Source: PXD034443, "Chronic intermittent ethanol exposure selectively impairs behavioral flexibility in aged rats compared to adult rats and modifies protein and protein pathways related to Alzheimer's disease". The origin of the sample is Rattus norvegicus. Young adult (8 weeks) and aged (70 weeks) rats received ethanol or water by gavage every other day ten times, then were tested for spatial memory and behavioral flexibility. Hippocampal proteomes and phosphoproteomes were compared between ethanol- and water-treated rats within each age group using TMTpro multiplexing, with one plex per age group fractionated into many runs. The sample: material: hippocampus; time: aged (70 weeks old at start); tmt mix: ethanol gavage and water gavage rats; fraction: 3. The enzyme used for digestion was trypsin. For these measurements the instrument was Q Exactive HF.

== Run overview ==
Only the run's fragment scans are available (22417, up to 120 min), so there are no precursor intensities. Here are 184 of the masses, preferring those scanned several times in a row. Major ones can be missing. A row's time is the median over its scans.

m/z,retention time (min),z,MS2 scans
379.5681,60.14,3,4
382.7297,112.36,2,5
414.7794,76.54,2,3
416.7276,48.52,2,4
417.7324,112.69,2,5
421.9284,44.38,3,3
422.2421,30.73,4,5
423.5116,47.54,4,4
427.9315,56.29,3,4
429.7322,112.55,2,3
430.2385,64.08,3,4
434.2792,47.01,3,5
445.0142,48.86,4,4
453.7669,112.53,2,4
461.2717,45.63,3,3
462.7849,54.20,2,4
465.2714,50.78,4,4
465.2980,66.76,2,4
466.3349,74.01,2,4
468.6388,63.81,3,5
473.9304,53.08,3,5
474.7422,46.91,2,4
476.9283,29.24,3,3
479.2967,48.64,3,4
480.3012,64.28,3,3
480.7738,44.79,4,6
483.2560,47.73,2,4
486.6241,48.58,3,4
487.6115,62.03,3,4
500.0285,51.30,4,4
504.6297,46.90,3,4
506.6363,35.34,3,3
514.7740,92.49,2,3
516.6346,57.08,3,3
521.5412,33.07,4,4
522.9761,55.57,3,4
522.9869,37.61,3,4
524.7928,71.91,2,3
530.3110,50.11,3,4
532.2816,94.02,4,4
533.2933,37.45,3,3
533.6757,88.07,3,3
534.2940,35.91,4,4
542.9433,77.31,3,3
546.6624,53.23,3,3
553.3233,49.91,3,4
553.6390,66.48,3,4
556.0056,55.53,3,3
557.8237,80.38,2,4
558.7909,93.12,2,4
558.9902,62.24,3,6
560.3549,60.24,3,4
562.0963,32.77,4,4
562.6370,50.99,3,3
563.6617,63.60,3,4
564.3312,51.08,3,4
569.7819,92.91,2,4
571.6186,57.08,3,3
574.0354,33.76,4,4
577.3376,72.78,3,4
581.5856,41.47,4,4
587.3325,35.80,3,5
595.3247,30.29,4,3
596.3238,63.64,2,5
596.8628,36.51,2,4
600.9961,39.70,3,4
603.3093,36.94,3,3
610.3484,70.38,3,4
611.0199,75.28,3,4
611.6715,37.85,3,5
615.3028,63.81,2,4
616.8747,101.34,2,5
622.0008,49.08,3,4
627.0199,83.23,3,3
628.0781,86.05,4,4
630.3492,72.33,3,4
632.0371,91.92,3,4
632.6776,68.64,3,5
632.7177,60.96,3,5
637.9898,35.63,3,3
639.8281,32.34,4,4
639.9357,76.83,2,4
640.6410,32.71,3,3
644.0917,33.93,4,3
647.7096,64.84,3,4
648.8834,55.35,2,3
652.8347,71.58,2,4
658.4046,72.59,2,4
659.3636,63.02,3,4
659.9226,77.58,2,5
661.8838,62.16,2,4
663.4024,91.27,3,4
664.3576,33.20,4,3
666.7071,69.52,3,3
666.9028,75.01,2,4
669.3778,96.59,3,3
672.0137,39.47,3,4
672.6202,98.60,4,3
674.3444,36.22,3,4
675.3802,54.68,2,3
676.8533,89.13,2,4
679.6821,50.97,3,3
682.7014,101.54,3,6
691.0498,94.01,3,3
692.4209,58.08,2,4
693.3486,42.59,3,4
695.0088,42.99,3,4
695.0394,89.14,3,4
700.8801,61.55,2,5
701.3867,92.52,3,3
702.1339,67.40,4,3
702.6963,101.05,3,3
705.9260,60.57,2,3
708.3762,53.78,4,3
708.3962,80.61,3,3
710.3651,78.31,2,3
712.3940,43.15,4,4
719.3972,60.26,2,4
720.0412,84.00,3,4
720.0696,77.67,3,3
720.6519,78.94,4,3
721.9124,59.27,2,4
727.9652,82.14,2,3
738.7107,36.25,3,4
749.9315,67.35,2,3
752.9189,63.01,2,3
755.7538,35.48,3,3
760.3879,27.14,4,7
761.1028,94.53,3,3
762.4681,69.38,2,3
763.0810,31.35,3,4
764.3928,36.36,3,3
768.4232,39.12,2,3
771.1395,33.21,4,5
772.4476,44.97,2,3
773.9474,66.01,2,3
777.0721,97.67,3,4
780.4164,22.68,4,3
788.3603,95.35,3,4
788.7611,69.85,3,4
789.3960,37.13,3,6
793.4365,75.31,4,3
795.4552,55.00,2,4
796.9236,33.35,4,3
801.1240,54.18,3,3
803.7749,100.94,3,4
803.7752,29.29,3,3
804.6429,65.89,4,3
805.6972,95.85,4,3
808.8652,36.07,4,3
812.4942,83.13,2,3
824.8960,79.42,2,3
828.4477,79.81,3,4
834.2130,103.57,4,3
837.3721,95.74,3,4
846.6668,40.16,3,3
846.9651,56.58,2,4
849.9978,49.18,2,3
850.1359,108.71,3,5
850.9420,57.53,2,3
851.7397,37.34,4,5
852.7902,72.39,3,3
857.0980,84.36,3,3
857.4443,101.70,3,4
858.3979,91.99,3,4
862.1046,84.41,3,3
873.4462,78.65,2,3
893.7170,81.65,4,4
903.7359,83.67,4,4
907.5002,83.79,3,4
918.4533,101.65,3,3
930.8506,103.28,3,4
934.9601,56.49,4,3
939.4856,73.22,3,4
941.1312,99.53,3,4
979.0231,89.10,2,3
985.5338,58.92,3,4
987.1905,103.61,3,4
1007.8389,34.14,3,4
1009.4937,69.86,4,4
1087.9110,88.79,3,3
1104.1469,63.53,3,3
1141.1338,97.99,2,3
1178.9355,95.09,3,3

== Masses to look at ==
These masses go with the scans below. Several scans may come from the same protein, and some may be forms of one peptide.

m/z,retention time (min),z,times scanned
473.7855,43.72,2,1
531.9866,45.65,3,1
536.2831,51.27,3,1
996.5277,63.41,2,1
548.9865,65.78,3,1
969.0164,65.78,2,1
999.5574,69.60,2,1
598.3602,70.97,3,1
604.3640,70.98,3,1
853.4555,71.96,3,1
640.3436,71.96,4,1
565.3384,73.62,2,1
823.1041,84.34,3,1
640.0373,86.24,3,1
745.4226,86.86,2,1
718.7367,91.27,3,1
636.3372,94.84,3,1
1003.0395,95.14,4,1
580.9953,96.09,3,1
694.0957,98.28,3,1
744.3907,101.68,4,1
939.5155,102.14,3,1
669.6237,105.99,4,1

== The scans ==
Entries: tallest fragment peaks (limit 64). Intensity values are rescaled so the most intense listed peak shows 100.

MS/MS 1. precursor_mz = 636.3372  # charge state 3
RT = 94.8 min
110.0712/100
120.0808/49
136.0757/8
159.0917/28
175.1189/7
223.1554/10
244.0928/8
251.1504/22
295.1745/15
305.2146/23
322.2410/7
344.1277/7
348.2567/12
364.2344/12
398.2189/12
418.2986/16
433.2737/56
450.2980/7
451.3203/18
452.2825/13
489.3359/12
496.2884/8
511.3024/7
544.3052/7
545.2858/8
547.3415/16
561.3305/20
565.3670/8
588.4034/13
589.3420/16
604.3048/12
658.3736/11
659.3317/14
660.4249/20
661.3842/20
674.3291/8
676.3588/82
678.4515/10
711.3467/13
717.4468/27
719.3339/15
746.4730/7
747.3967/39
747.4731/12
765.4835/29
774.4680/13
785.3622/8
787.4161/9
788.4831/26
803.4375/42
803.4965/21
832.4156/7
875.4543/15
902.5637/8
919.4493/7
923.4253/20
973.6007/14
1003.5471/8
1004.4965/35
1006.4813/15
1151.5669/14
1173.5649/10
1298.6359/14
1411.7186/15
Labelled peaks: y4 496.2884; b1 +[TMTpro]-Q 433.2737; b2 +Q 561.3305; b3 +D 676.3588; b4 +A 747.3967; b5 +Q 875.4543; b6 +E 1004.4965; b7 +F 1151.5669; b8 +F 1298.6359; b9 +L 1411.7186; b2-NH3 544.3052; b3-NH3 659.3317; internal LH-CO 223.1554; internal QD 244.0928; internal LH 251.1504; internal LHL 364.2344; internal FLH 398.2189; internal FLHL 511.3024; internal FFLH 545.2858; Imm-H 110.0712; Imm-F 120.0808; tag ion 305.2146
Leading candidate: [TMTpro]-QQDAQEFFLHLIN - very high, 99%
Source protein: Ubiquitin carboxyl-terminal hydrolase (Usp5, A6ILL7)

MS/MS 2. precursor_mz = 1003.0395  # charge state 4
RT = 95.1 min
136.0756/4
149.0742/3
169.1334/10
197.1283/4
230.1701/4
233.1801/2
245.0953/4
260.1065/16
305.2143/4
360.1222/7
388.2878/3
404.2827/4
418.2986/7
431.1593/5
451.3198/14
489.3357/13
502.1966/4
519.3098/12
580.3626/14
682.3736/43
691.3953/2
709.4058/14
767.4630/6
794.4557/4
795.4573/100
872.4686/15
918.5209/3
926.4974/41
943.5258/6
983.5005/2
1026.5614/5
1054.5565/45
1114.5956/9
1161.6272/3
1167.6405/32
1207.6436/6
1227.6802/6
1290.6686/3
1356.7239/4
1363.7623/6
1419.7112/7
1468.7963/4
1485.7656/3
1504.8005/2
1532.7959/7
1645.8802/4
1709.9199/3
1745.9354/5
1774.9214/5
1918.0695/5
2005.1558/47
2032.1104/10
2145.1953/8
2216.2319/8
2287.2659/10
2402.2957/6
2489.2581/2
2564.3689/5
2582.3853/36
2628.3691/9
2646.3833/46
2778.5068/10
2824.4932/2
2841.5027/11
Labelled peaks: y1 +K[TMTpro] 451.3198; y2 +E 580.3626; y3 +E 709.4058; y4 +Y 872.4686; y6 +LE 1114.5956; y7 +L 1227.6802; y8 +E 1356.7239; y9 +E 1485.7656; y10 +K[TMTpro] 1918.0695; y11 +N 2032.1104; y12 +L 2145.1953; y13 +A 2216.2319; y14 +A 2287.2659; y15 +D 2402.2957; y17 +PM[Oxidation] 2646.3833; y24(2+) 1745.9354; b1 +[TMTpro]-V 404.2827; b2 +D 519.3098; b3 +Y 682.3736; b4 +I 795.4573; b5 +M 926.4974; b6 +Q 1054.5565; b7 +L 1167.6405; b9 +PV 1363.7623; y3-H2O 691.3953; y5-H2O 983.5005; y17-CH4SO 2582.3853; y17-H2O 2628.3691; y19-CH4SO 2778.5068; y19-H2O 2824.4932; a4 767.4630; a6 1026.5614; internal PV-CO 169.1334; internal PV 197.1283; internal PM[Oxidation] 245.0953; internal MQ 260.1065; internal PM[Oxidation]D 360.1222; internal PM[Oxidation]DA 431.1593; internal PM[Oxidation]DAA 502.1966; Imm-Y 136.0756; tag ion 305.2143
Leading candidate: [TMTpro]-VDYIMQLPVPM[Oxidation]DAALNK[TMTpro]EELLEYEEK[TMTpro] - very high, 99%
Source protein: Ubiquitin carboxyl-terminal hydrolase (Usp5, A6ILL7)

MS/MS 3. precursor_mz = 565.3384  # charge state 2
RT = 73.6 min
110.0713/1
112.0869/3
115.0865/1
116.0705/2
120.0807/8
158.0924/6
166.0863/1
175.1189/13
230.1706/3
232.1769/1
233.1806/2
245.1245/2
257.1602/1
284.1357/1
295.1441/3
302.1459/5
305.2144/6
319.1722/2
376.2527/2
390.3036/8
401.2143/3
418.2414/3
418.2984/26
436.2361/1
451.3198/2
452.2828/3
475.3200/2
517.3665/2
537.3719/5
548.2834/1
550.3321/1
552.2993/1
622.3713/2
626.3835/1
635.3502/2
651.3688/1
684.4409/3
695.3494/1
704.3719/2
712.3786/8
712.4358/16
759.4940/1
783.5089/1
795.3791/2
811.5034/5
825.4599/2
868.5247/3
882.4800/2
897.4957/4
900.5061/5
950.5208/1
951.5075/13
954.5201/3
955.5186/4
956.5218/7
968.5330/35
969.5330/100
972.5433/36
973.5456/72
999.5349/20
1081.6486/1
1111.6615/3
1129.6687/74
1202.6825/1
Labelled peaks: y1 +R 175.1189; y3 +GS 319.1722; y4 +V 418.2414; y6 +FF 712.3786; b1 +[TMTpro]-L 418.2984; b3 +FF 712.4358; b4 +V 811.5034; b5 +G 868.5247; y1-NH3 158.0924; y2-NH3 245.1245; y3-NH3 302.1459; y4-NH3 401.2143; y5-NH3 548.2834; y6-NH3 695.3494; a1 390.3036; a2 537.3719; a3 684.4409; a4 783.5089; prec 1129.6687; Imm-R-NH3 112.0869; Imm-F 120.0807; tag ion 305.2144
Leading candidate: [TMTpro]-LFFVGSR - very high, 99%
Source protein: Large neutral amino acids transporter small subunit 1 (Slc7a5, Q63016) (or a close relative)

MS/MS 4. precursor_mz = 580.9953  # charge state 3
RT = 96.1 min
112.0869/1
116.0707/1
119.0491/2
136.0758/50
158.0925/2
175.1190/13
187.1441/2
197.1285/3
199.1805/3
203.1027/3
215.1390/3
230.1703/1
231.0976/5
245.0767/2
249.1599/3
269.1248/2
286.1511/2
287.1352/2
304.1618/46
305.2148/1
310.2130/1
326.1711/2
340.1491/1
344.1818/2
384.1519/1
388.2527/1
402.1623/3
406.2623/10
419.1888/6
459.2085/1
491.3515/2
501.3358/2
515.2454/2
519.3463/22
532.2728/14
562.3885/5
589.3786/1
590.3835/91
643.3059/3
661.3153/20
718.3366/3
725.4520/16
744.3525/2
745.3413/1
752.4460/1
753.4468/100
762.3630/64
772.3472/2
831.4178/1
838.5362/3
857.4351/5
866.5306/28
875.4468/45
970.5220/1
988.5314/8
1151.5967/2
Labelled peaks: y1 +R 175.1190; y2 +E 304.1618; y3 +D 419.1888; y4 +L 532.2728; y5 +E 661.3153; y6 +T 762.3630; y7 +I 875.4468; y8 +I 988.5314; y9 +Y 1151.5967; b1 +[TMTpro]-T 406.2623; b2 +L 519.3463; b3 +A 590.3835; b4 +Y 753.4468; b5 +I 866.5306; y1-NH3 158.0925; y2-H2O 286.1511; y2-NH3 287.1352; y3-NH3 402.1623; y4-NH3 515.2454; y5-H2O 643.3059; y6-H2O 744.3525; y6-NH3 745.3413; y7-H2O 857.4351; y8-H2O 970.5220; b2-H2O 501.3358; a2 491.3515; a3 562.3885; a4 725.4520; a5 838.5362; internal IT-CO 187.1441; internal IT-H2O 197.1285; internal TE-CO 203.1027; internal IT 215.1390; internal TE 231.0976; internal DE 245.0767; internal ITE-H2O 326.1711; internal ITE 344.1818; internal TELD 459.2085; Imm-R-NH3 112.0869; Imm-Y 136.0758; tag ion 305.2148
Leading candidate: [TMTpro]-TLAYIITELDER - very high, 99%
Source protein: V-type proton ATPase subunit D (Atp6v1d, A0A8I6A161)

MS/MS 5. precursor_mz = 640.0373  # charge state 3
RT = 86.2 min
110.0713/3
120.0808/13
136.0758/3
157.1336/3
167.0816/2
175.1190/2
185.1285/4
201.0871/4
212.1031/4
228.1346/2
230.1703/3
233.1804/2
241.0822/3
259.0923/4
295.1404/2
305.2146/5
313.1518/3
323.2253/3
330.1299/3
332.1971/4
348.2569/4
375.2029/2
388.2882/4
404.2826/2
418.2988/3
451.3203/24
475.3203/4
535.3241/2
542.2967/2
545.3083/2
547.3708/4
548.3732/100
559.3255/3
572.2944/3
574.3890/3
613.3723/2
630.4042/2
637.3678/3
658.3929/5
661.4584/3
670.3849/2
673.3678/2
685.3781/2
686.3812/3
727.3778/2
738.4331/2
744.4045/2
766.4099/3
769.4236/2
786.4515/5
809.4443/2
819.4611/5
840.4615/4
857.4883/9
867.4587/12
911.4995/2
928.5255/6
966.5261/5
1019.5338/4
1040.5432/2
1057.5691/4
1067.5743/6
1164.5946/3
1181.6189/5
Labelled peaks: y1 +K[TMTpro] 451.3203; y2 +P 548.3732; y3 +L 661.4584; b2 +LA 185.1285; b3 +F 332.1971; b5 +LN 559.3255; b6 +V 658.3929; b7 +Q 786.4515; b8 +A 857.4883; b9 +A 928.5255; b10 +E 1057.5691; b5-NH3 542.2967; b7-NH3 769.4236; b8-NH3 840.4615; b9-NH3 911.4995; b10-NH3 1040.5432; a2 157.1336; internal AE 201.0871; internal LN 228.1346; internal EE-H2O 241.0822; internal EE 259.0923; internal AEE 330.1299; internal FLN 375.2029; Imm-F 120.0808; tag ion 305.2146
Leading candidate: LAFLNVQAAEEALPK[TMTpro] - very high, 99%
Source protein: Glycerol-3-phosphate dehydrogenase, mitochondrial (Gpd2, P35571)

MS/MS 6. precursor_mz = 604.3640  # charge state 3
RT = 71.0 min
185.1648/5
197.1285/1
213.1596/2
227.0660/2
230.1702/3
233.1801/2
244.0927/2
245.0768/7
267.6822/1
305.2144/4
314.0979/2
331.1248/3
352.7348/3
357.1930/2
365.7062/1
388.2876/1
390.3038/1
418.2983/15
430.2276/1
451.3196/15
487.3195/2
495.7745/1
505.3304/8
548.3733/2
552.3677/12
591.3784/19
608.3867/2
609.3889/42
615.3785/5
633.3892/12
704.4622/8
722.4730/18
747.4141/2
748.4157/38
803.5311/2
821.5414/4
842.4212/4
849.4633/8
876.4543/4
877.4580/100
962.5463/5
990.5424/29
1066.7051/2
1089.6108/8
Labelled peaks: y1 +K[TMTpro] 451.3196; y2 +T 552.3677; y3 +G 609.3889; y4 +L 722.4730; y5 +V 821.5414; b1 +[TMTpro]-L 418.2983; b2 +S 505.3304; b3 +Q 633.3892; b4 +D 748.4157; b5 +E 877.4580; b6 +I 990.5424; b7 +V 1089.6108; y2-H2O(2+) 267.6822; y3-H2O 591.3784; y4-H2O 704.4622; y4-H2O(2+) 352.7348; y5-H2O 803.5311; b2-H2O 487.3195; b3-H2O 615.3785; a1 390.3038; a5 849.4633; a6 962.5463; internal IV-CO 185.1648; internal IV 213.1596; internal DE-H2O 227.0660; internal QD 244.0927; internal DE 245.0768; internal SQD 331.1248; tag ion 305.2144
Leading candidate: [TMTpro]-LSQDEIVLGTK[TMTpro] - very high, 99%
Source protein: Kinesin light chain (Klc2, A0A8I5Y868)

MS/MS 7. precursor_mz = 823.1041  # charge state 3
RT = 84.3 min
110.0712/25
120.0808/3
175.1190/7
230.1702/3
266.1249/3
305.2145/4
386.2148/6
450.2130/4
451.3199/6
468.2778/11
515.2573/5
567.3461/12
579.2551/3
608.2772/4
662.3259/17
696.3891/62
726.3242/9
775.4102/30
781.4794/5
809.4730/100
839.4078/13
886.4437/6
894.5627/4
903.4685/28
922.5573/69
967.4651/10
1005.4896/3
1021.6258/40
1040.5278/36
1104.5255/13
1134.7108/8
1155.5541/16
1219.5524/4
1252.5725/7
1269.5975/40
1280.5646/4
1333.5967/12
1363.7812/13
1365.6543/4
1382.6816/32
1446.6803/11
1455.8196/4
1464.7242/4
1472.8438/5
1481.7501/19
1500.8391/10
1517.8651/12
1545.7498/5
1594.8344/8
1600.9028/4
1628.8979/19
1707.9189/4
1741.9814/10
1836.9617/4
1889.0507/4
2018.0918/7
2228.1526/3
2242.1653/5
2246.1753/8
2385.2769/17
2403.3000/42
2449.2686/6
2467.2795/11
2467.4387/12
Labelled peaks: y1 +R 175.1190; y3 +QM[Oxidation] 450.2130; y4 +E 579.2551; y5 +F 726.3242; y6 +L 839.4078; y7 +Q 967.4651; y8 +H 1104.5255; y9 +D 1219.5524; y10 +N 1333.5967; y11 +I 1446.6803; y12 +V 1545.7498; b1 +[TMTpro]-Y 468.2778; b2 +V 567.3461; b3 +E 696.3891; b4 +L 809.4730; b5 +I 922.5573; b6 +V 1021.6258; b7 +I 1134.7108; b9 +ND 1363.7812; b10 +H 1500.8391; b11 +Q 1628.8979; b12 +L 1741.9814; b13 +F 1889.0507; b14 +E 2018.0918; y3-CH4SO 386.2148; y4-CH4SO 515.2573; y5-CH4SO 662.3259; y6-CH4SO 775.4102; y7-CH4SO 903.4685; y8-CH4SO 1040.5278; y9-CH4SO 1155.5541; y10-CH4SO 1269.5975; y11-CH4SO 1382.6816; y12-CH4SO 1481.7501; y13-CH4SO 1594.8344; y14-CH4SO 1707.9189; y15-CH4SO 1836.9617; a4 781.4794; a5 894.5627; a10 1472.8438; a11 1600.9028; internal HQ 266.1249; Imm-H 110.0712; Imm-F 120.0808; tag ion 305.2145
Leading candidate: [TMTpro]-YVELIVINDHQLFEQM[Oxidation]R - very high, 99%
Source protein: ADAM metallopeptidase domain 11 (Adam11, D4A6U1)

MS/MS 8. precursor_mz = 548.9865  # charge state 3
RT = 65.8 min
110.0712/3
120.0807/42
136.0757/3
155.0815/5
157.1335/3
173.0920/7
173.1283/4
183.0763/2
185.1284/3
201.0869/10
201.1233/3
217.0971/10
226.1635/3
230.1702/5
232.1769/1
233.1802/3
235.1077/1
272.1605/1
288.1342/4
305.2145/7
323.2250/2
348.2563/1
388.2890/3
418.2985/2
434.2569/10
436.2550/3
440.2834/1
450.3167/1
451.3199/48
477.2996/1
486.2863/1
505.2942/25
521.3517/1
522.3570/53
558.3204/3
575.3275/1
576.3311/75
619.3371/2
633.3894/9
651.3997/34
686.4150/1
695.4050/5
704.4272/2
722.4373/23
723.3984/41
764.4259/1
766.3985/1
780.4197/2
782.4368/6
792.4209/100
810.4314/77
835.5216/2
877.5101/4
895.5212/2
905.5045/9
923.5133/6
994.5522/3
Labelled peaks: y1 +K[TMTpro] 451.3199; y1(2+) 226.1635; y2 +A 522.3570; y3 +E 651.3997; y4 +A 722.4373; y5 +L 835.5216; b1 +[TMTpro]-E 434.2569; b2 +A 505.2942; b3 +A 576.3311; b4 +F 723.3984; b5 +S 810.4314; b6 +L 923.5133; b7 +A 994.5522; y3-H2O 633.3894; y4-H2O 704.4272; b3-H2O 558.3204; b5-H2O 792.4209; b6-H2O 905.5045; a2 477.2996; a4 695.4050; a5 782.4368; a6 895.5212; internal LA-CO 157.1335; internal AE-CO 173.0920; internal SL-CO 173.1283; internal AE-H2O 183.0763; internal LA 185.1284; internal AE 201.0869; internal SL 201.1233; internal FS-H2O 217.0971; internal FS 235.1077; internal SLA 272.1605; Imm-F 120.0807; tag ion 305.2145
Leading candidate: [TMTpro]-EAAFSLAEAK[TMTpro] - very high, 99%
Source protein: V-type proton ATPase subunit D (Atp6v1d, A0A8I6A161)

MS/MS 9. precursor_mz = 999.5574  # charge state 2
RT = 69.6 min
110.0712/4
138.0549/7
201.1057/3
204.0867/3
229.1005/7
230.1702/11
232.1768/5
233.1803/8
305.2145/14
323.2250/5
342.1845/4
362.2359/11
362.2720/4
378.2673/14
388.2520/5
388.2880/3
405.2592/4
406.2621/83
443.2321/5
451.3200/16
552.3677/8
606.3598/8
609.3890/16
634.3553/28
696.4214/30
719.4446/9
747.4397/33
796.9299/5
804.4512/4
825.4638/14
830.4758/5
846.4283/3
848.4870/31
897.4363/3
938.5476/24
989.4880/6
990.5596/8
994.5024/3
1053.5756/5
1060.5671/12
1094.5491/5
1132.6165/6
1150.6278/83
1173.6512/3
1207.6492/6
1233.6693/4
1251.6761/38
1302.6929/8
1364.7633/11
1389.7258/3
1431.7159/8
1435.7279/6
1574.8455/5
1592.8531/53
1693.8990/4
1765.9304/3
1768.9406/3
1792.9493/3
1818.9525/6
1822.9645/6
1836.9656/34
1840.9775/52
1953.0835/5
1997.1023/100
Labelled peaks: y1 +K[TMTpro] 451.3200; y2 +T 552.3677; y3 +G 609.3890; y4 +S 696.4214; y5 +E 825.4638; y6 +L 938.5476; y7 +D 1053.5756; y8 +P 1150.6278; y9 +T 1251.6761; y10 +I 1364.7633; y12 +PM 1592.8531; y12(2+) 796.9299; b1 +[TMTpro]-T 406.2621; b3 +PM 634.3553; b4 +I 747.4397; b5 +T 848.4870; b7 +PD 1060.5671; b8 +L 1173.6512; b9 +E 1302.6929; b10 +S 1389.7258; y8-H2O 1132.6165; y9-H2O 1233.6693; y12-H2O 1574.8455; b5-H2O 830.4758; a1 378.2673; a3 606.3598; a4 719.4446; prec-H2O(2+) 990.5596; internal PM-CO 201.1057; internal PM 229.1005; internal PMI 342.1845; internal PMIT 443.2321; tag ion 305.2145
Leading candidate: [TMTpro]-TPMITPDLESGTK[TMTpro] - very high, 99%
Source protein: Plexin-A1 (Plxna1, A0A8I6AGW9)

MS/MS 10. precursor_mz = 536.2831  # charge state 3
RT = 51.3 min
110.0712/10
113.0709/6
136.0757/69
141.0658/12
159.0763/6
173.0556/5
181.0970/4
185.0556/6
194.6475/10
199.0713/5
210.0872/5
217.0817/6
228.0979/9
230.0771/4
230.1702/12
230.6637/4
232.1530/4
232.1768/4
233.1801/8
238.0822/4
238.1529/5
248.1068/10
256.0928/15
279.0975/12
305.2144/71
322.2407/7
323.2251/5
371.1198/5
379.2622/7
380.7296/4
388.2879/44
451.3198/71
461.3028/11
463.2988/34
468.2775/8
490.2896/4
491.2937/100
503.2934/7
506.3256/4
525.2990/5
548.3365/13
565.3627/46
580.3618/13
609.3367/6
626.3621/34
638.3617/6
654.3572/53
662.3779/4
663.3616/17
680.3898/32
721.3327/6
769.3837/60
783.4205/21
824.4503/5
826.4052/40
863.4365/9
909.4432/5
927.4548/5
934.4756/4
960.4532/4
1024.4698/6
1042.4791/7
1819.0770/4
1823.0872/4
Labelled peaks: y1 +K[TMTpro] 451.3198; y2 +N 565.3627; y3 +D 680.3898; b1 +[TMTpro]-W 491.2937; b2 +Y 654.3572; b3 +N[Deamidated] 769.3837; b4 +G 826.4052; b5 +T 927.4548; b6 +D 1042.4791; y2-NH3 548.3365; y3-H2O 662.3779; y3-NH3 663.3616; b5-H2O 909.4432; b6-H2O 1024.4698; a1 463.2988; a2 626.3621; internal GT-H2O 141.0658; internal GT 159.0763; internal N[Deamidated]G 173.0556; internal TD-H2O 199.0713; internal TD 217.0817; internal DN 230.0771; internal YN[Deamidated] 279.0975; Imm-Y 136.0757; tag ion 305.2144
Leading candidate: [TMTpro]-WYN[Deamidated]GTDNK[TMTpro] - very high, 99%
Source protein: Aspartate aminotransferase, cytoplasmic (Got1, P13221)

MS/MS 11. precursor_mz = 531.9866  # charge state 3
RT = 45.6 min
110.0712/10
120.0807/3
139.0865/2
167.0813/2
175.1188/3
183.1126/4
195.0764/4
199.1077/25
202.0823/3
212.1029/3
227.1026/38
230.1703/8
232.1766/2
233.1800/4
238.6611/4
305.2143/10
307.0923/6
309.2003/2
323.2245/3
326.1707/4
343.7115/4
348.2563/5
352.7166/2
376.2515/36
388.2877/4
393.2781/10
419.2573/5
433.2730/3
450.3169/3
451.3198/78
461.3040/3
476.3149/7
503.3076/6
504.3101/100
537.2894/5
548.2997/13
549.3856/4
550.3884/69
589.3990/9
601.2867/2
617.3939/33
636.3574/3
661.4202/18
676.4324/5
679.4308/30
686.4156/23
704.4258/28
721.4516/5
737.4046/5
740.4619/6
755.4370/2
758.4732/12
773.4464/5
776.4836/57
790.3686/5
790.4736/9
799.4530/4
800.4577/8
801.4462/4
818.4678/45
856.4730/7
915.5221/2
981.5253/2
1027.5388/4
Labelled peaks: y1 +K[TMTpro] 451.3198; y2 +V 550.3884; y3 +E 679.4308; y4 +P 776.4836; b1 +[TMTpro]-A 376.2515; b2 +Q 504.3101; b3 +L 617.3939; b4 +S 704.4258; b5 +N 818.4678; b6 +P 915.5221; y3-H2O 661.4202; y4-H2O 758.4732; b4-H2O 686.4156; b5-H2O 800.4577; b5-NH3 801.4462; b7-NH3 1027.5388; a1 348.2563; a2 476.3149; a3 589.3990; a4 676.4324; a5 790.4736; internal PE-CO 199.1077; internal SN 202.0823; internal NP 212.1029; internal PE 227.1026; internal PEV 326.1707; tag ion 305.2143
Leading candidate: [TMTpro]-AQLSNPEVK[TMTpro] - very high, 99%
Source protein: Plexin-A1 (Plxna1, A0A8I6AGW9)

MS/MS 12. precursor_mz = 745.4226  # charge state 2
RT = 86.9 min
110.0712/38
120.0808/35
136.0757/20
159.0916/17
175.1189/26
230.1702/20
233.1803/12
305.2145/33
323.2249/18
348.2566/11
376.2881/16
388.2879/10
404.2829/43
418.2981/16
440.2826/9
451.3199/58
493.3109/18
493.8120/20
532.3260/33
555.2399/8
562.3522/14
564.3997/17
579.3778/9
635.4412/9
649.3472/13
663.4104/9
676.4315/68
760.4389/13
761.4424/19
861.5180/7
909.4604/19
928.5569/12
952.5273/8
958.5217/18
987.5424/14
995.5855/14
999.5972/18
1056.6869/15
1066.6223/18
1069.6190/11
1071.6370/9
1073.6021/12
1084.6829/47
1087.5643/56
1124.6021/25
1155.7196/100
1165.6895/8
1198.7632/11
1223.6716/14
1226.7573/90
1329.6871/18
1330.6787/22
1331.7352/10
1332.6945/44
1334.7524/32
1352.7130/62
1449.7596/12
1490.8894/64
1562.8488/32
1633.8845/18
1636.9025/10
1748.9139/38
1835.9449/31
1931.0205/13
Labelled peaks: y1 +R 175.1189; y4 +MLL 532.3260; y6 +LD 760.4389; b1 +[TMTpro]-V 404.2829; b6 958.5217; a1 376.2881; tag ion 305.2145
Leading candidate: [TMTpro]-VPNDLDMLLR - high, 90%
Source protein: Phospholipid transfer protein (Pltp, E9PSP1)

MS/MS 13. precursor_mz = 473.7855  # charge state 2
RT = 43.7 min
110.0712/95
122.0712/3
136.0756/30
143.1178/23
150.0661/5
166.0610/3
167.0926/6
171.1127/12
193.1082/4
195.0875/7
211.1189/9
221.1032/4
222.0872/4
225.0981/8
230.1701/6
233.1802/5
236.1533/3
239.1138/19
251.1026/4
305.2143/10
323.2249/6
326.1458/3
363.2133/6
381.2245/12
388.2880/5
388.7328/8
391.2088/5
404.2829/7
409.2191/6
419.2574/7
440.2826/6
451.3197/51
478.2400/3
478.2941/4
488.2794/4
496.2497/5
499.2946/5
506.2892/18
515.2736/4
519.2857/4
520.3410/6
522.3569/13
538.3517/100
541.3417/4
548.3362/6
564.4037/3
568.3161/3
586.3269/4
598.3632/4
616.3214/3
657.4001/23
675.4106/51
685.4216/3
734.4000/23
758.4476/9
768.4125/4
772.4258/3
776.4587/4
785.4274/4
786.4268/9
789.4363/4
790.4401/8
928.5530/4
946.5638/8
Labelled peaks: nothing assigned
Leading candidate: unassigned

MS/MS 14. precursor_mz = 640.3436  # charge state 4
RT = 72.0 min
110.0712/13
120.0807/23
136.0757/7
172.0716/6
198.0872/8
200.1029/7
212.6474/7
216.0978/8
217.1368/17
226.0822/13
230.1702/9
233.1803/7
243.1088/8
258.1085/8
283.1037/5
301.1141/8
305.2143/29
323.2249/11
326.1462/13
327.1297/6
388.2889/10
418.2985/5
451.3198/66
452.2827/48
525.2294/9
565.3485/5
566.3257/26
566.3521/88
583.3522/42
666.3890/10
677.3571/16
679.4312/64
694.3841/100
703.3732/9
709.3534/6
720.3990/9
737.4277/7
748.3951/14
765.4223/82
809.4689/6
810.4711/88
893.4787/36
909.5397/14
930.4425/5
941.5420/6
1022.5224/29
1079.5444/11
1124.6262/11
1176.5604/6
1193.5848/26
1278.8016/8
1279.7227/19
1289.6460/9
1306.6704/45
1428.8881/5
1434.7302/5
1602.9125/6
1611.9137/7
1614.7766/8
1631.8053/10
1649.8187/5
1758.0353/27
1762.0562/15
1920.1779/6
Labelled peaks: y1 +K[TMTpro] 451.3198; y2 +D 566.3521; y3 +L 679.4312; y4 +M 810.4711; y5 +V 909.5397; y7 +NT 1124.6262; b1 +[TMTpro]-F 452.2827; b2 +N 566.3257; b3 +Q 694.3841; b4 +A 765.4223; b5 +Q 893.4787; b6 +E 1022.5224; b7 +G 1079.5444; b8 +N 1193.5848; b9 +I 1306.6704; b10 +Q 1434.7302; b12 +NT 1649.8187; b3-NH3 677.3571; b4-NH3 748.3951; b8-NH3 1176.5604; b9-NH3 1289.6460; b12-H2O 1631.8053; a3 666.3890; a4 737.4277; internal GN 172.0716; internal NT-H2O 198.0872; internal QA 200.1029; internal NT 216.0978; internal NQ 243.1088; internal QE 258.1085; internal EGN-H2O 283.1037; internal EGN 301.1141; Imm-F 120.0807; tag ion 305.2143
Leading candidate: [TMTpro]-FNQAQEGNIQNTVMLDK[TMTpro] - very high, 99%
Source protein: Signal transducer and activator of transcription 1 (Stat1, A0A0G2JX93)

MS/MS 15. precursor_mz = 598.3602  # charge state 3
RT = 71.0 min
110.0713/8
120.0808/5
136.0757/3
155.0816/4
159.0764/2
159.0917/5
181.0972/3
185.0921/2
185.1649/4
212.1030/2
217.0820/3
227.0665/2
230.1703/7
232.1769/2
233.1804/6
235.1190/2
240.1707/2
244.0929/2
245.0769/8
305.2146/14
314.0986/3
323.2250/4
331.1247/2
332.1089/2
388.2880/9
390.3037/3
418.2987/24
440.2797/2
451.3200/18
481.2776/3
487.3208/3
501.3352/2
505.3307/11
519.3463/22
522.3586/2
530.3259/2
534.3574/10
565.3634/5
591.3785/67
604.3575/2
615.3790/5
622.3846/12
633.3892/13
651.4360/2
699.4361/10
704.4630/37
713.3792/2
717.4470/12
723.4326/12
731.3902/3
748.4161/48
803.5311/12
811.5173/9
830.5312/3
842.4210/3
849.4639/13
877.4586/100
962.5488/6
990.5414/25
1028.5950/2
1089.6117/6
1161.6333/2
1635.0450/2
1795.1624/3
Compared with scan 6, the neutral mass is about 18.01 Da lighter. Recurring here: that scan's b1, b2, b3, b4, b5, b6, b7 and y1. Moved by the same mass: scan 6's y2 to 534.3574, y3 to 591.3785, y4 to 704.4630, y5 to 803.5311.
Labelled peaks: y1 +K[TMTpro] 451.3200; y2 +T[Dehydrated] 534.3574; y3 +G 591.3785; y4 +L 704.4630; y5 +V 803.5311; b1 +[TMTpro]-L 418.2987; b2 +S 505.3307; b3 +Q 633.3892; b4 +D 748.4161; b5 +E 877.4586; b6 +I 990.5414; b7 +V 1089.6117; b2-H2O 487.3208; b3-H2O 615.3790; b4-NH3 731.3902; a1 390.3037; a5 849.4639; a6 962.5488; internal DE-CO 217.0820; internal DE-H2O 227.0665; internal QD 244.0929; internal DE 245.0769; internal SQD 331.1247; tag ion 305.2146
Leading candidate: [TMTpro]-LSQDEIVLGT[Dehydrated]K[TMTpro] - high, 90%
Source protein: Kinesin light chain (Klc2, A0A8I5Y868)

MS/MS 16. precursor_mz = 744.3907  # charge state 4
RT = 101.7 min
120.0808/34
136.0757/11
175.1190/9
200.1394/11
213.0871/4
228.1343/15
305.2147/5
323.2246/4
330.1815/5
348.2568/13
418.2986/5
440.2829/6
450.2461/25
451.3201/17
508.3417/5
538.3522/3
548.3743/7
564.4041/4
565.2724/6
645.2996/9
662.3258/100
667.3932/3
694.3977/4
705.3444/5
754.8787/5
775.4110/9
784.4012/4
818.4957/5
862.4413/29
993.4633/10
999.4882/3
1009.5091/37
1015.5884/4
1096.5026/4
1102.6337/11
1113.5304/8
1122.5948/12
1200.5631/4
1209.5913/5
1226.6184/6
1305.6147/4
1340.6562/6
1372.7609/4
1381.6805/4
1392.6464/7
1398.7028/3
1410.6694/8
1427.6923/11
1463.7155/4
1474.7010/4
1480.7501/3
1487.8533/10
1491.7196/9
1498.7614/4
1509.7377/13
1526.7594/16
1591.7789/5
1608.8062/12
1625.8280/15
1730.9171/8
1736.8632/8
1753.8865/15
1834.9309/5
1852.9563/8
Labelled peaks: y1 +R 175.1190; y3 +FQ 450.2461; y4 +D 565.2724; y5 +P 662.3258; y6 +I 775.4110; y7 +S 862.4413; y8 +F 1009.5091; y9 +L 1122.5948; b7 1113.5304; b8 +L 1226.6184; b9 +N 1340.6562; b10 +S 1427.6923; b11 +V 1526.7594; b12 +V 1625.8280; b13 +Q 1753.8865; b14 +V 1852.9563; y5-NH3 645.2996; y15-H2O 1730.9171; b7-NH3 1096.5026; b8-NH3 1209.5913; b10-NH3 1410.6694; b11-NH3 1509.7377; b12-NH3 1608.8062; b13-NH3 1736.8632; b14-H2O 1834.9309; a11 1498.7614; internal LN-CO 200.1394; internal PD 213.0871; internal LN 228.1343; Imm-F 120.0808; Imm-Y 136.0757; tag ion 305.2147
Leading candidate: [TMTpro]-NLGNSC[Carbamidomethyl]YLNSVVQVLFSIPDFQR - very high, 99%
Source protein: Ubiquitin carboxyl-terminal hydrolase (Usp5, A6ILL7)

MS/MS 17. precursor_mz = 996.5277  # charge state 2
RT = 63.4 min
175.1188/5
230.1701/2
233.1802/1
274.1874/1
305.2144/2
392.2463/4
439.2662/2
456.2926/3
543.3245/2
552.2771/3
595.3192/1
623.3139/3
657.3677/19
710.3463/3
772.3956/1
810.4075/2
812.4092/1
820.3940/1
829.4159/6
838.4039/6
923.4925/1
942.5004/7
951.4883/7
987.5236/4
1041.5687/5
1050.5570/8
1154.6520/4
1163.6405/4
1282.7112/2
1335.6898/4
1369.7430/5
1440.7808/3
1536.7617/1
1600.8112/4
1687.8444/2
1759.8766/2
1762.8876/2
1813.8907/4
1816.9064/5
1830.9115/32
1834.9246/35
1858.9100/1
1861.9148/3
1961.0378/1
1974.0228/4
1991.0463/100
Labelled peaks: y1 +R 175.1188; y4 +PAL 456.2926; y5 +S 543.3245; y6 +N 657.3677; y7 +D 772.3956; y8 +G 829.4159; y9 +L 942.5004; y10 +V 1041.5687; y11 +L 1154.6520; y12 +Q 1282.7112; y13 +S 1369.7430; y14 +A 1440.7808; y15 +C[Carbamidomethyl] 1600.8112; b1 +[TMTpro]-S 392.2463; b2 +C[Carbamidomethyl] 552.2771; b3 +A 623.3139; b4 +S 710.3463; b5 +Q 838.4039; b6 +L 951.4883; b7 +V 1050.5570; b8 +L 1163.6405; b10 +GD 1335.6898; b12 +NS 1536.7617; y4-NH3 439.2662; b5-H2O 820.3940; a3 595.3192; a5 810.4075; a6 923.4925; prec-H2O(2+) 987.5236; tag ion 305.2144
Leading candidate: [TMTpro]-SC[Carbamidomethyl]ASQLVLGDNSPALR - very high, 99%
Source protein: Aspartate aminotransferase, cytoplasmic (Got1, P13221)

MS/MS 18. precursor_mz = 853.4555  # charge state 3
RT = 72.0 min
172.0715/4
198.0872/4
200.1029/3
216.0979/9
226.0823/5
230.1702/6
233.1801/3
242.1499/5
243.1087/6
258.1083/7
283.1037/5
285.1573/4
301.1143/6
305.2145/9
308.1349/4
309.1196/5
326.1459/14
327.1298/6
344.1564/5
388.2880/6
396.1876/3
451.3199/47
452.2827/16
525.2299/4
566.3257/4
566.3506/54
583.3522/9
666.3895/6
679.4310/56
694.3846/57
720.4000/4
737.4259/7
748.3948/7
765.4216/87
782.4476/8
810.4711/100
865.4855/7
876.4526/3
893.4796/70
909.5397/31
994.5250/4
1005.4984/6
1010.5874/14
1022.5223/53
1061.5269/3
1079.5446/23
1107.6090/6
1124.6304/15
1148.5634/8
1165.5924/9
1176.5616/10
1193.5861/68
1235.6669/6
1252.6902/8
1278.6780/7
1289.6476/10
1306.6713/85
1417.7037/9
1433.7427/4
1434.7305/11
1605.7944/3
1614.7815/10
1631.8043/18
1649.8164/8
Same neutral mass as scan 14, at another charge and at about the same time. Recurring here: that scan's b10, b12, y1, y2, y3, y4, y5 and y7.
Labelled peaks: y1 +K[TMTpro] 451.3199; y2 +D 566.3506; y3 +L 679.4310; y4 +M 810.4711; y5 +V 909.5397; y6 +T 1010.5874; y7 +N 1124.6304; y8 +Q 1252.6902; b1 +[TMTpro]-F 452.2827; b2 +N 566.3257; b3 +Q 694.3846; b4 +A 765.4216; b5 +Q 893.4796; b6 +E 1022.5223; b7 +G 1079.5446; b8 +N 1193.5861; b9 +I 1306.6713; b10 +Q 1434.7305; b12 +NT 1649.8164; y7-NH3 1107.6090; y8-NH3 1235.6669; b4-NH3 748.3948; b5-NH3 876.4526; b6-NH3 1005.4984; b7-H2O 1061.5269; b8-NH3 1176.5616; b9-NH3 1289.6476; b10-NH3 1417.7037; b12-H2O 1631.8043; a3 666.3895; a4 737.4259; a5 865.4855; a6 994.5250; a8 1165.5924; a9 1278.6780; internal GN 172.0715; internal NT-H2O 198.0872; internal QA 200.1029; internal NT 216.0979; internal IQ 242.1499; internal NQ 243.1087; internal QE 258.1083; internal EGN-H2O 283.1037; internal GNI 285.1573; internal EGN 301.1143; internal QNT-H2O 326.1459; internal QNT 344.1564; tag ion 305.2145
Leading candidate: [TMTpro]-FNQAQEGNIQNTVMLDK[TMTpro] - very high, 99%
Source protein: Signal transducer and activator of transcription 1 (Stat1, A0A0G2JX93)

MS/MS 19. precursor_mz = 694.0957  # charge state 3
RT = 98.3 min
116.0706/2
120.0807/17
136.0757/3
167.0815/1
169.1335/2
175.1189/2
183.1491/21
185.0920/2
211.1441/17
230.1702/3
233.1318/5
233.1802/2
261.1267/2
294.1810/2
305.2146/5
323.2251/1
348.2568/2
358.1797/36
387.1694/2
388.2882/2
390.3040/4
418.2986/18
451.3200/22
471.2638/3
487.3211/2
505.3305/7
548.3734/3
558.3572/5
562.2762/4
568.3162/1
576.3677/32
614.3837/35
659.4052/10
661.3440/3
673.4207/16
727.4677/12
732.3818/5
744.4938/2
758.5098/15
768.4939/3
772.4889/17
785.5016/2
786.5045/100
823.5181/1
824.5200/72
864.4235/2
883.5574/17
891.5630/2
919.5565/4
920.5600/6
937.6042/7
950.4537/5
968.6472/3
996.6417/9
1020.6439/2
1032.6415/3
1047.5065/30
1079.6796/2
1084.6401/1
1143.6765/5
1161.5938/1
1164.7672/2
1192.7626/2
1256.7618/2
Labelled peaks: y1 +K[TMTpro] 451.3200; y2 +Y 614.3837; y3 +L 727.4677; y4 +P 824.5200; y5 +L 937.6042; y6 +M[Oxidation] 1084.6401; b1 +[TMTpro]-L 418.2986; b2 +S 505.3305; b3 +A 576.3677; b4 +P 673.4207; b5 +L 786.5045; b6 +P 883.5574; b7 +I 996.6417; b8 +M[Oxidation] 1143.6765; b9 +L 1256.7618; y6-CH4SO 1020.6439; b2-H2O 487.3211; b3-H2O 558.3572; b5-H2O 768.4939; b8-CH4SO 1079.6796; b9-CH4SO 1192.7626; a1 390.3040; a3 548.3734; a5 758.5098; a7 968.6472; internal PL-CO 183.1491; internal PL 211.1441; internal IM[Oxidation]-CO 233.1318; internal IM[Oxidation] 261.1267; internal PIM[Oxidation] 358.1797; internal LPIM[Oxidation] 471.2638; internal PLPIM[Oxidation] 568.3162; Imm-Y 136.0757; tag ion 305.2146
Leading candidate: [TMTpro]-LSAPLPIM[Oxidation]LPLYK[TMTpro] - very high, 99%
Source protein: Glycerol-3-phosphate dehydrogenase, mitochondrial (Gpd2, P35571)

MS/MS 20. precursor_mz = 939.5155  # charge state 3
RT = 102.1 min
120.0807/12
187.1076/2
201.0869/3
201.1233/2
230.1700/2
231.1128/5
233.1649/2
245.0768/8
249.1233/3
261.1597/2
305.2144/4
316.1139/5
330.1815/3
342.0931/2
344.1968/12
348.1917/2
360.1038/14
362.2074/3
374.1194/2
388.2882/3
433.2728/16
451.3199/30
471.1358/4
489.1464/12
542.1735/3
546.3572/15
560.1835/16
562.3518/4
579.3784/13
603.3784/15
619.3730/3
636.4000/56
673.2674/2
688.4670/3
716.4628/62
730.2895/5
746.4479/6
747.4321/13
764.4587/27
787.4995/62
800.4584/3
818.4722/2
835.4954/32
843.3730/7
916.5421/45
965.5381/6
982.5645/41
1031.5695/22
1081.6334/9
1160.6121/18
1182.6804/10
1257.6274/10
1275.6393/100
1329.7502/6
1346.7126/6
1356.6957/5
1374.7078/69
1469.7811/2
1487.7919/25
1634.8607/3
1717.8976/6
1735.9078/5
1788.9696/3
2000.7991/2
Labelled peaks: y1 +K[TMTpro] 451.3199; y2 +Q 579.3784; y3 +G 636.4000; y4 +Q 764.4587; y5 +A 835.4954; y6 +F 982.5645; y7 +V 1081.6334; y8 +T 1182.6804; y9 +F 1329.7502; b1 +[TMTpro]-Q 433.2728; b2 +L 546.3572; b3 +G 603.3784; b4 +L 716.4628; b5 +A 787.4995; b6 +E 916.5421; b7 +D 1031.5695; b8 +E 1160.6121; b9 +D 1275.6393; b10 +V 1374.7078; b11 +L 1487.7919; b12 +F 1634.8607; b13 +T 1735.9078; y2-NH3 562.3518; y3-NH3 619.3730; y4-H2O 746.4479; y4-NH3 747.4321; y5-NH3 818.4722; y6-NH3 965.5381; b9-H2O 1257.6274; b10-H2O 1356.6957; b11-H2O 1469.7811; b13-H2O 1717.8976; a4 688.4670; a10 1346.7126; internal AE 201.0869; internal TV 201.1233; internal FT-H2O 231.1128; internal LF-CO 233.1649; internal ED 245.0768; internal FT 249.1233; internal LF 261.1597; internal AED 316.1139; internal FTV-H2O 330.1815; internal DED-H2O 342.0931; internal LFT-H2O 344.1968; internal FTV 348.1917; internal DED 360.1038; internal LFT 362.2074; internal EDE 374.1194; internal EDED 489.1464; Imm-F 120.0807; tag ion 305.2144
Leading candidate: [TMTpro]-QLGLAEDEDVLFTVFAQGQK[TMTpro] - very high, 99%
Source protein: Plexin-A1 (Plxna1, A0A8I6AGW9)

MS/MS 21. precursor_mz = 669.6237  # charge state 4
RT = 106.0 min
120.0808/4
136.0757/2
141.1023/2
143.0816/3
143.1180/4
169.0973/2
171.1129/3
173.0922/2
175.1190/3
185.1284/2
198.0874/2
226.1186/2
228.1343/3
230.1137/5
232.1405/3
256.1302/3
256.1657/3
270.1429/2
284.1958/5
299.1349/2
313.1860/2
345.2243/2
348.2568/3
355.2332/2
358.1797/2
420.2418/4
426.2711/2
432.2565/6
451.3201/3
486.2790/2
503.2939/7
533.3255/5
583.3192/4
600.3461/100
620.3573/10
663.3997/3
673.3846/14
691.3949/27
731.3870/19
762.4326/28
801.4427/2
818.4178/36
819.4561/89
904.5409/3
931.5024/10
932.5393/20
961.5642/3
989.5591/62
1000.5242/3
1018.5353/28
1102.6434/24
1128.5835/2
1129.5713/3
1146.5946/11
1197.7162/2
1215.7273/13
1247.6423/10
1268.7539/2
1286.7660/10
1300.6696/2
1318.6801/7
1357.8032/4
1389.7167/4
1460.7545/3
Labelled peaks: y1 +R 175.1190; y2 +G 232.1405; y3 +L 345.2243; y4 +S 432.2565; y5 +A 503.2939; y6 +P 600.3461; y7 +M 731.3870; y8 +S 818.4178; y9 +L 931.5024; y10 +S 1018.5353; y11 +Q 1146.5946; y12 +T 1247.6423; y13 +A 1318.6801; y14 +A 1389.7167; y15 +A 1460.7545; b1 +[TMTpro]-D 420.2418; b2 +L 533.3255; b3 +S 620.3573; b4 +A 691.3949; b5 +A 762.4326; b6 +G 819.4561; b7 +I 932.5393; b8 +G 989.5591; b9 +L 1102.6434; b10 +L 1215.7273; b11 +A 1286.7660; b12 +A 1357.8032; y6-NH3 583.3192; y10-H2O 1000.5242; y11-H2O 1128.5835; y11-NH3 1129.5713; y13-H2O 1300.6696; b4-H2O 673.3846; b6-H2O 801.4427; b10-H2O 1197.7162; b11-H2O 1268.7539; a4 663.3997; a7 904.5409; a8 961.5642; internal PA-CO 141.1023; internal AA 143.0816; internal GI-CO 143.1180; internal PA 169.0973; internal GI 171.1129; internal AT 173.0922; internal LA 185.1284; internal GIG 228.1343; internal TQ 230.1137; internal PAS 256.1302; internal LAA 256.1657; internal IGL 284.1958; internal AAGI 313.1860; internal GLLA 355.2332
Leading candidate: [TMTpro]-DLSAAGIGLLAAATQSLSMPASLGR - very high, 99%
Source protein: Matrin-3 (Matr3, P43244)

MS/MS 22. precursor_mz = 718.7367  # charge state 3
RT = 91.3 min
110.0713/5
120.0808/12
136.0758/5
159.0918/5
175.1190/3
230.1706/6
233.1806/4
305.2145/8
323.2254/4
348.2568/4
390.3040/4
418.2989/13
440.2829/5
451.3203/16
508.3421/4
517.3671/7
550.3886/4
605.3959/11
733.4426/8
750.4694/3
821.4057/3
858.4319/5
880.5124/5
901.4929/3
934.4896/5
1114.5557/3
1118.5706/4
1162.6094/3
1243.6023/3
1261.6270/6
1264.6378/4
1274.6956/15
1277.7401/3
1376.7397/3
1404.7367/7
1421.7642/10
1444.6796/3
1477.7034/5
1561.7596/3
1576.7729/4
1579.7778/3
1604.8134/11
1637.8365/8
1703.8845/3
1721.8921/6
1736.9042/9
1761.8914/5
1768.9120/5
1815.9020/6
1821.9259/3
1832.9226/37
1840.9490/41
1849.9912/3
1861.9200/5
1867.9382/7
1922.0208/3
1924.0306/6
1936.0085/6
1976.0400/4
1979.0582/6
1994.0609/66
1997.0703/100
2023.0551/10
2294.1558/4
Labelled peaks: y1 +K[TMTpro] 451.3203; y2 +V 550.3886; y4 +AE 750.4694; y5 +E[Cation:Na] 901.4929; y8 +PYI 1274.6956; y9 +F 1421.7642; y11 +SE 1637.8365; y12 +V 1736.9042; b1 +[TMTpro]-L 418.2989; b2 +V 517.3671; b4 +SE 733.4426; b5 +F 880.5124; b9 1404.7367; b11 +AE 1604.8134; b12 +V 1703.8845; a1 390.3040; a9 1376.7397; Imm-F 120.0808; Imm-Y 136.0758; tag ion 305.2145
Leading candidate: [TMTpro]-LVSEFPYIEAEVK[TMTpro], carrying a sodium ion in place of a proton (+21.982 Da) at an undetermined site - high, 90%
Source protein: Glycerol-3-phosphate dehydrogenase, mitochondrial (Gpd2, P35571)

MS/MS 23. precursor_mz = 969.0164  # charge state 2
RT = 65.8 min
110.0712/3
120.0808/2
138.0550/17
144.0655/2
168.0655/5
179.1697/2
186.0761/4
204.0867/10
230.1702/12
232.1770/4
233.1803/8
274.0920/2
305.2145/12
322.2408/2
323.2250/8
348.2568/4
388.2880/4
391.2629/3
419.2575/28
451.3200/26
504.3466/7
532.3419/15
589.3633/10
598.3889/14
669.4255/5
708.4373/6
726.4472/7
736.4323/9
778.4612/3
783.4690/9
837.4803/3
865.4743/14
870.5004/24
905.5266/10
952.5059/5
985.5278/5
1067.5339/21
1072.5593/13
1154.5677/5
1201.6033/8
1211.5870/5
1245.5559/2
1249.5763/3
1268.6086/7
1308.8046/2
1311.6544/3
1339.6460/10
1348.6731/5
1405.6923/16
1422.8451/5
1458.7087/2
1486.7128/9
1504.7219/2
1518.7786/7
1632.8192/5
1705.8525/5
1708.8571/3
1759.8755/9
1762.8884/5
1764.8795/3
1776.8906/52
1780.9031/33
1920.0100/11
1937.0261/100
Labelled peaks: y1 +K[TMTpro] 451.3200; y2 +F 598.3889; y3 +A 669.4255; y4 +G 726.4472; y5 +G 783.4690; y6 +S 870.5004; y7 +D 985.5278; y8 +S 1072.5593; y9 +E 1201.6033; y10 +F 1348.6731; y11 +G 1405.6923; y12 +I 1518.7786; b1 +[TMTpro]-N 419.2575; b2 +I 532.3419; b3 +G 589.3633; b4 +F 736.4323; b5 +E 865.4743; b6 +S 952.5059; b7 +D 1067.5339; b8 +S 1154.5677; b9 +G 1211.5870; b10 +G 1268.6086; b11 +A 1339.6460; b12 +F 1486.7128; y4-H2O 708.4373; a1 391.2629; a2 504.3466; a5 837.4803; a11 1311.6544; prec 1937.0261; Imm-F 120.0808; tag ion 305.2145
Leading candidate: [TMTpro]-NIGFESDSGGAFK[TMTpro] - very high, 99%
Source protein: Nuclear pore complex protein Nup50 (Nup50, O08587)

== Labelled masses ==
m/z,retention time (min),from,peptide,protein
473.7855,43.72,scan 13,unknown,-
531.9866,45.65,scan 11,[TMTpro]-AQLSNPEVK[TMTpro],Plxna1
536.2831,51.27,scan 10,[TMTpro]-WYN[Deamidated]GTDNK[TMTpro],Got1
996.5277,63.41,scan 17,[TMTpro]-SC[Carbamidomethyl]ASQLVLGDNSPALR,Got1
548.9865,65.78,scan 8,[TMTpro]-EAAFSLAEAK[TMTpro],Atp6v1d
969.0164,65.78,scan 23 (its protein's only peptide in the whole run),[TMTpro]-NIGFESDSGGAFK[TMTpro],Nup50 (rests on one peptide)
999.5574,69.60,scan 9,[TMTpro]-TPMITPDLESGTK[TMTpro],Plxna1
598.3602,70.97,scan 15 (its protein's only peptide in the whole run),[TMTpro]-LSQDEIVLGT[Dehydrated]K[TMTpro],Klc2 (rests on one peptide)
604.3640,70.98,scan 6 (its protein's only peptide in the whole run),[TMTpro]-LSQDEIVLGTK[TMTpro],Klc2 (rests on one peptide)
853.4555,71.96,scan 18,[TMTpro]-FNQAQEGNIQNTVMLDK[TMTpro],Stat1
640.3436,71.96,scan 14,[TMTpro]-FNQAQEGNIQNTVMLDK[TMTpro],Stat1
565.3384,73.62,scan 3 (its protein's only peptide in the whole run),[TMTpro]-LFFVGSR,Slc7a5 (or a close relative) (rests on one peptide)
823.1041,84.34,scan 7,[TMTpro]-YVELIVINDHQLFEQM[Oxidation]R,Adam11
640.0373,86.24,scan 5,LAFLNVQAAEEALPK[TMTpro],Gpd2
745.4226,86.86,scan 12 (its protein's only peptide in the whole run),[TMTpro]-VPNDLDMLLR,Pltp (rests on one peptide)
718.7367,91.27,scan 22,[TMTpro]-LVSEFPYIEAEVK[TMTpro] + a sodium ion in place of a proton (+21.982 Da) (site open),Gpd2
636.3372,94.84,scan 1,[TMTpro]-QQDAQEFFLHLIN,Usp5
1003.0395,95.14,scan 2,[TMTpro]-VDYIMQLPVPM[Oxidation]DAALNK[TMTpro]EELLEYEEK[TMTpro],Usp5
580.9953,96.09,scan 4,[TMTpro]-TLAYIITELDER,Atp6v1d
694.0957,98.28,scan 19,[TMTpro]-LSAPLPIM[Oxidation]LPLYK[TMTpro],Gpd2
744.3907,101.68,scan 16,[TMTpro]-NLGNSC[Carbamidomethyl]YLNSVVQVLFSIPDFQR,Usp5
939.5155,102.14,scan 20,[TMTpro]-QLGLAEDEDVLFTVFAQGQK[TMTpro],Plxna1
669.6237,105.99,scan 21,[TMTpro]-DLSAAGIGLLAAATQSLSMPASLGR,Matr3

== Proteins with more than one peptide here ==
- Scans 1, 2 and 16: 3 peptides of Ubiquitin carboxyl-terminal hydrolase (Usp5, A6ILL7). These scans cover residues 330-352, 433-445 and 483-508 of its 858 residues.
- Scans 4 and 8: 2 peptides of V-type proton ATPase subunit D (Atp6v1d, A0A8I6A161). These scans cover residues 64-73 and 183-194 of its 247 residues.
- Scans 5, 19 and 22: 3 peptides of Glycerol-3-phosphate dehydrogenase, mitochondrial (Gpd2, P35571). These scans cover residues 154-166, 526-538 and 558-572 of its 727 residues.
- Scans 9, 11 and 20: 3 peptides of Plexin-A1 (Plxna1, A0A8I6AGW9). These scans cover residues 426-445, 1132-1140 and 1739-1751 of its 1995 residues.
- Scans 10 and 17: 2 peptides of Aspartate aminotransferase, cytoplasmic (Got1, P13221). These scans cover residues 82-97 and 123-130 of its 413 residues.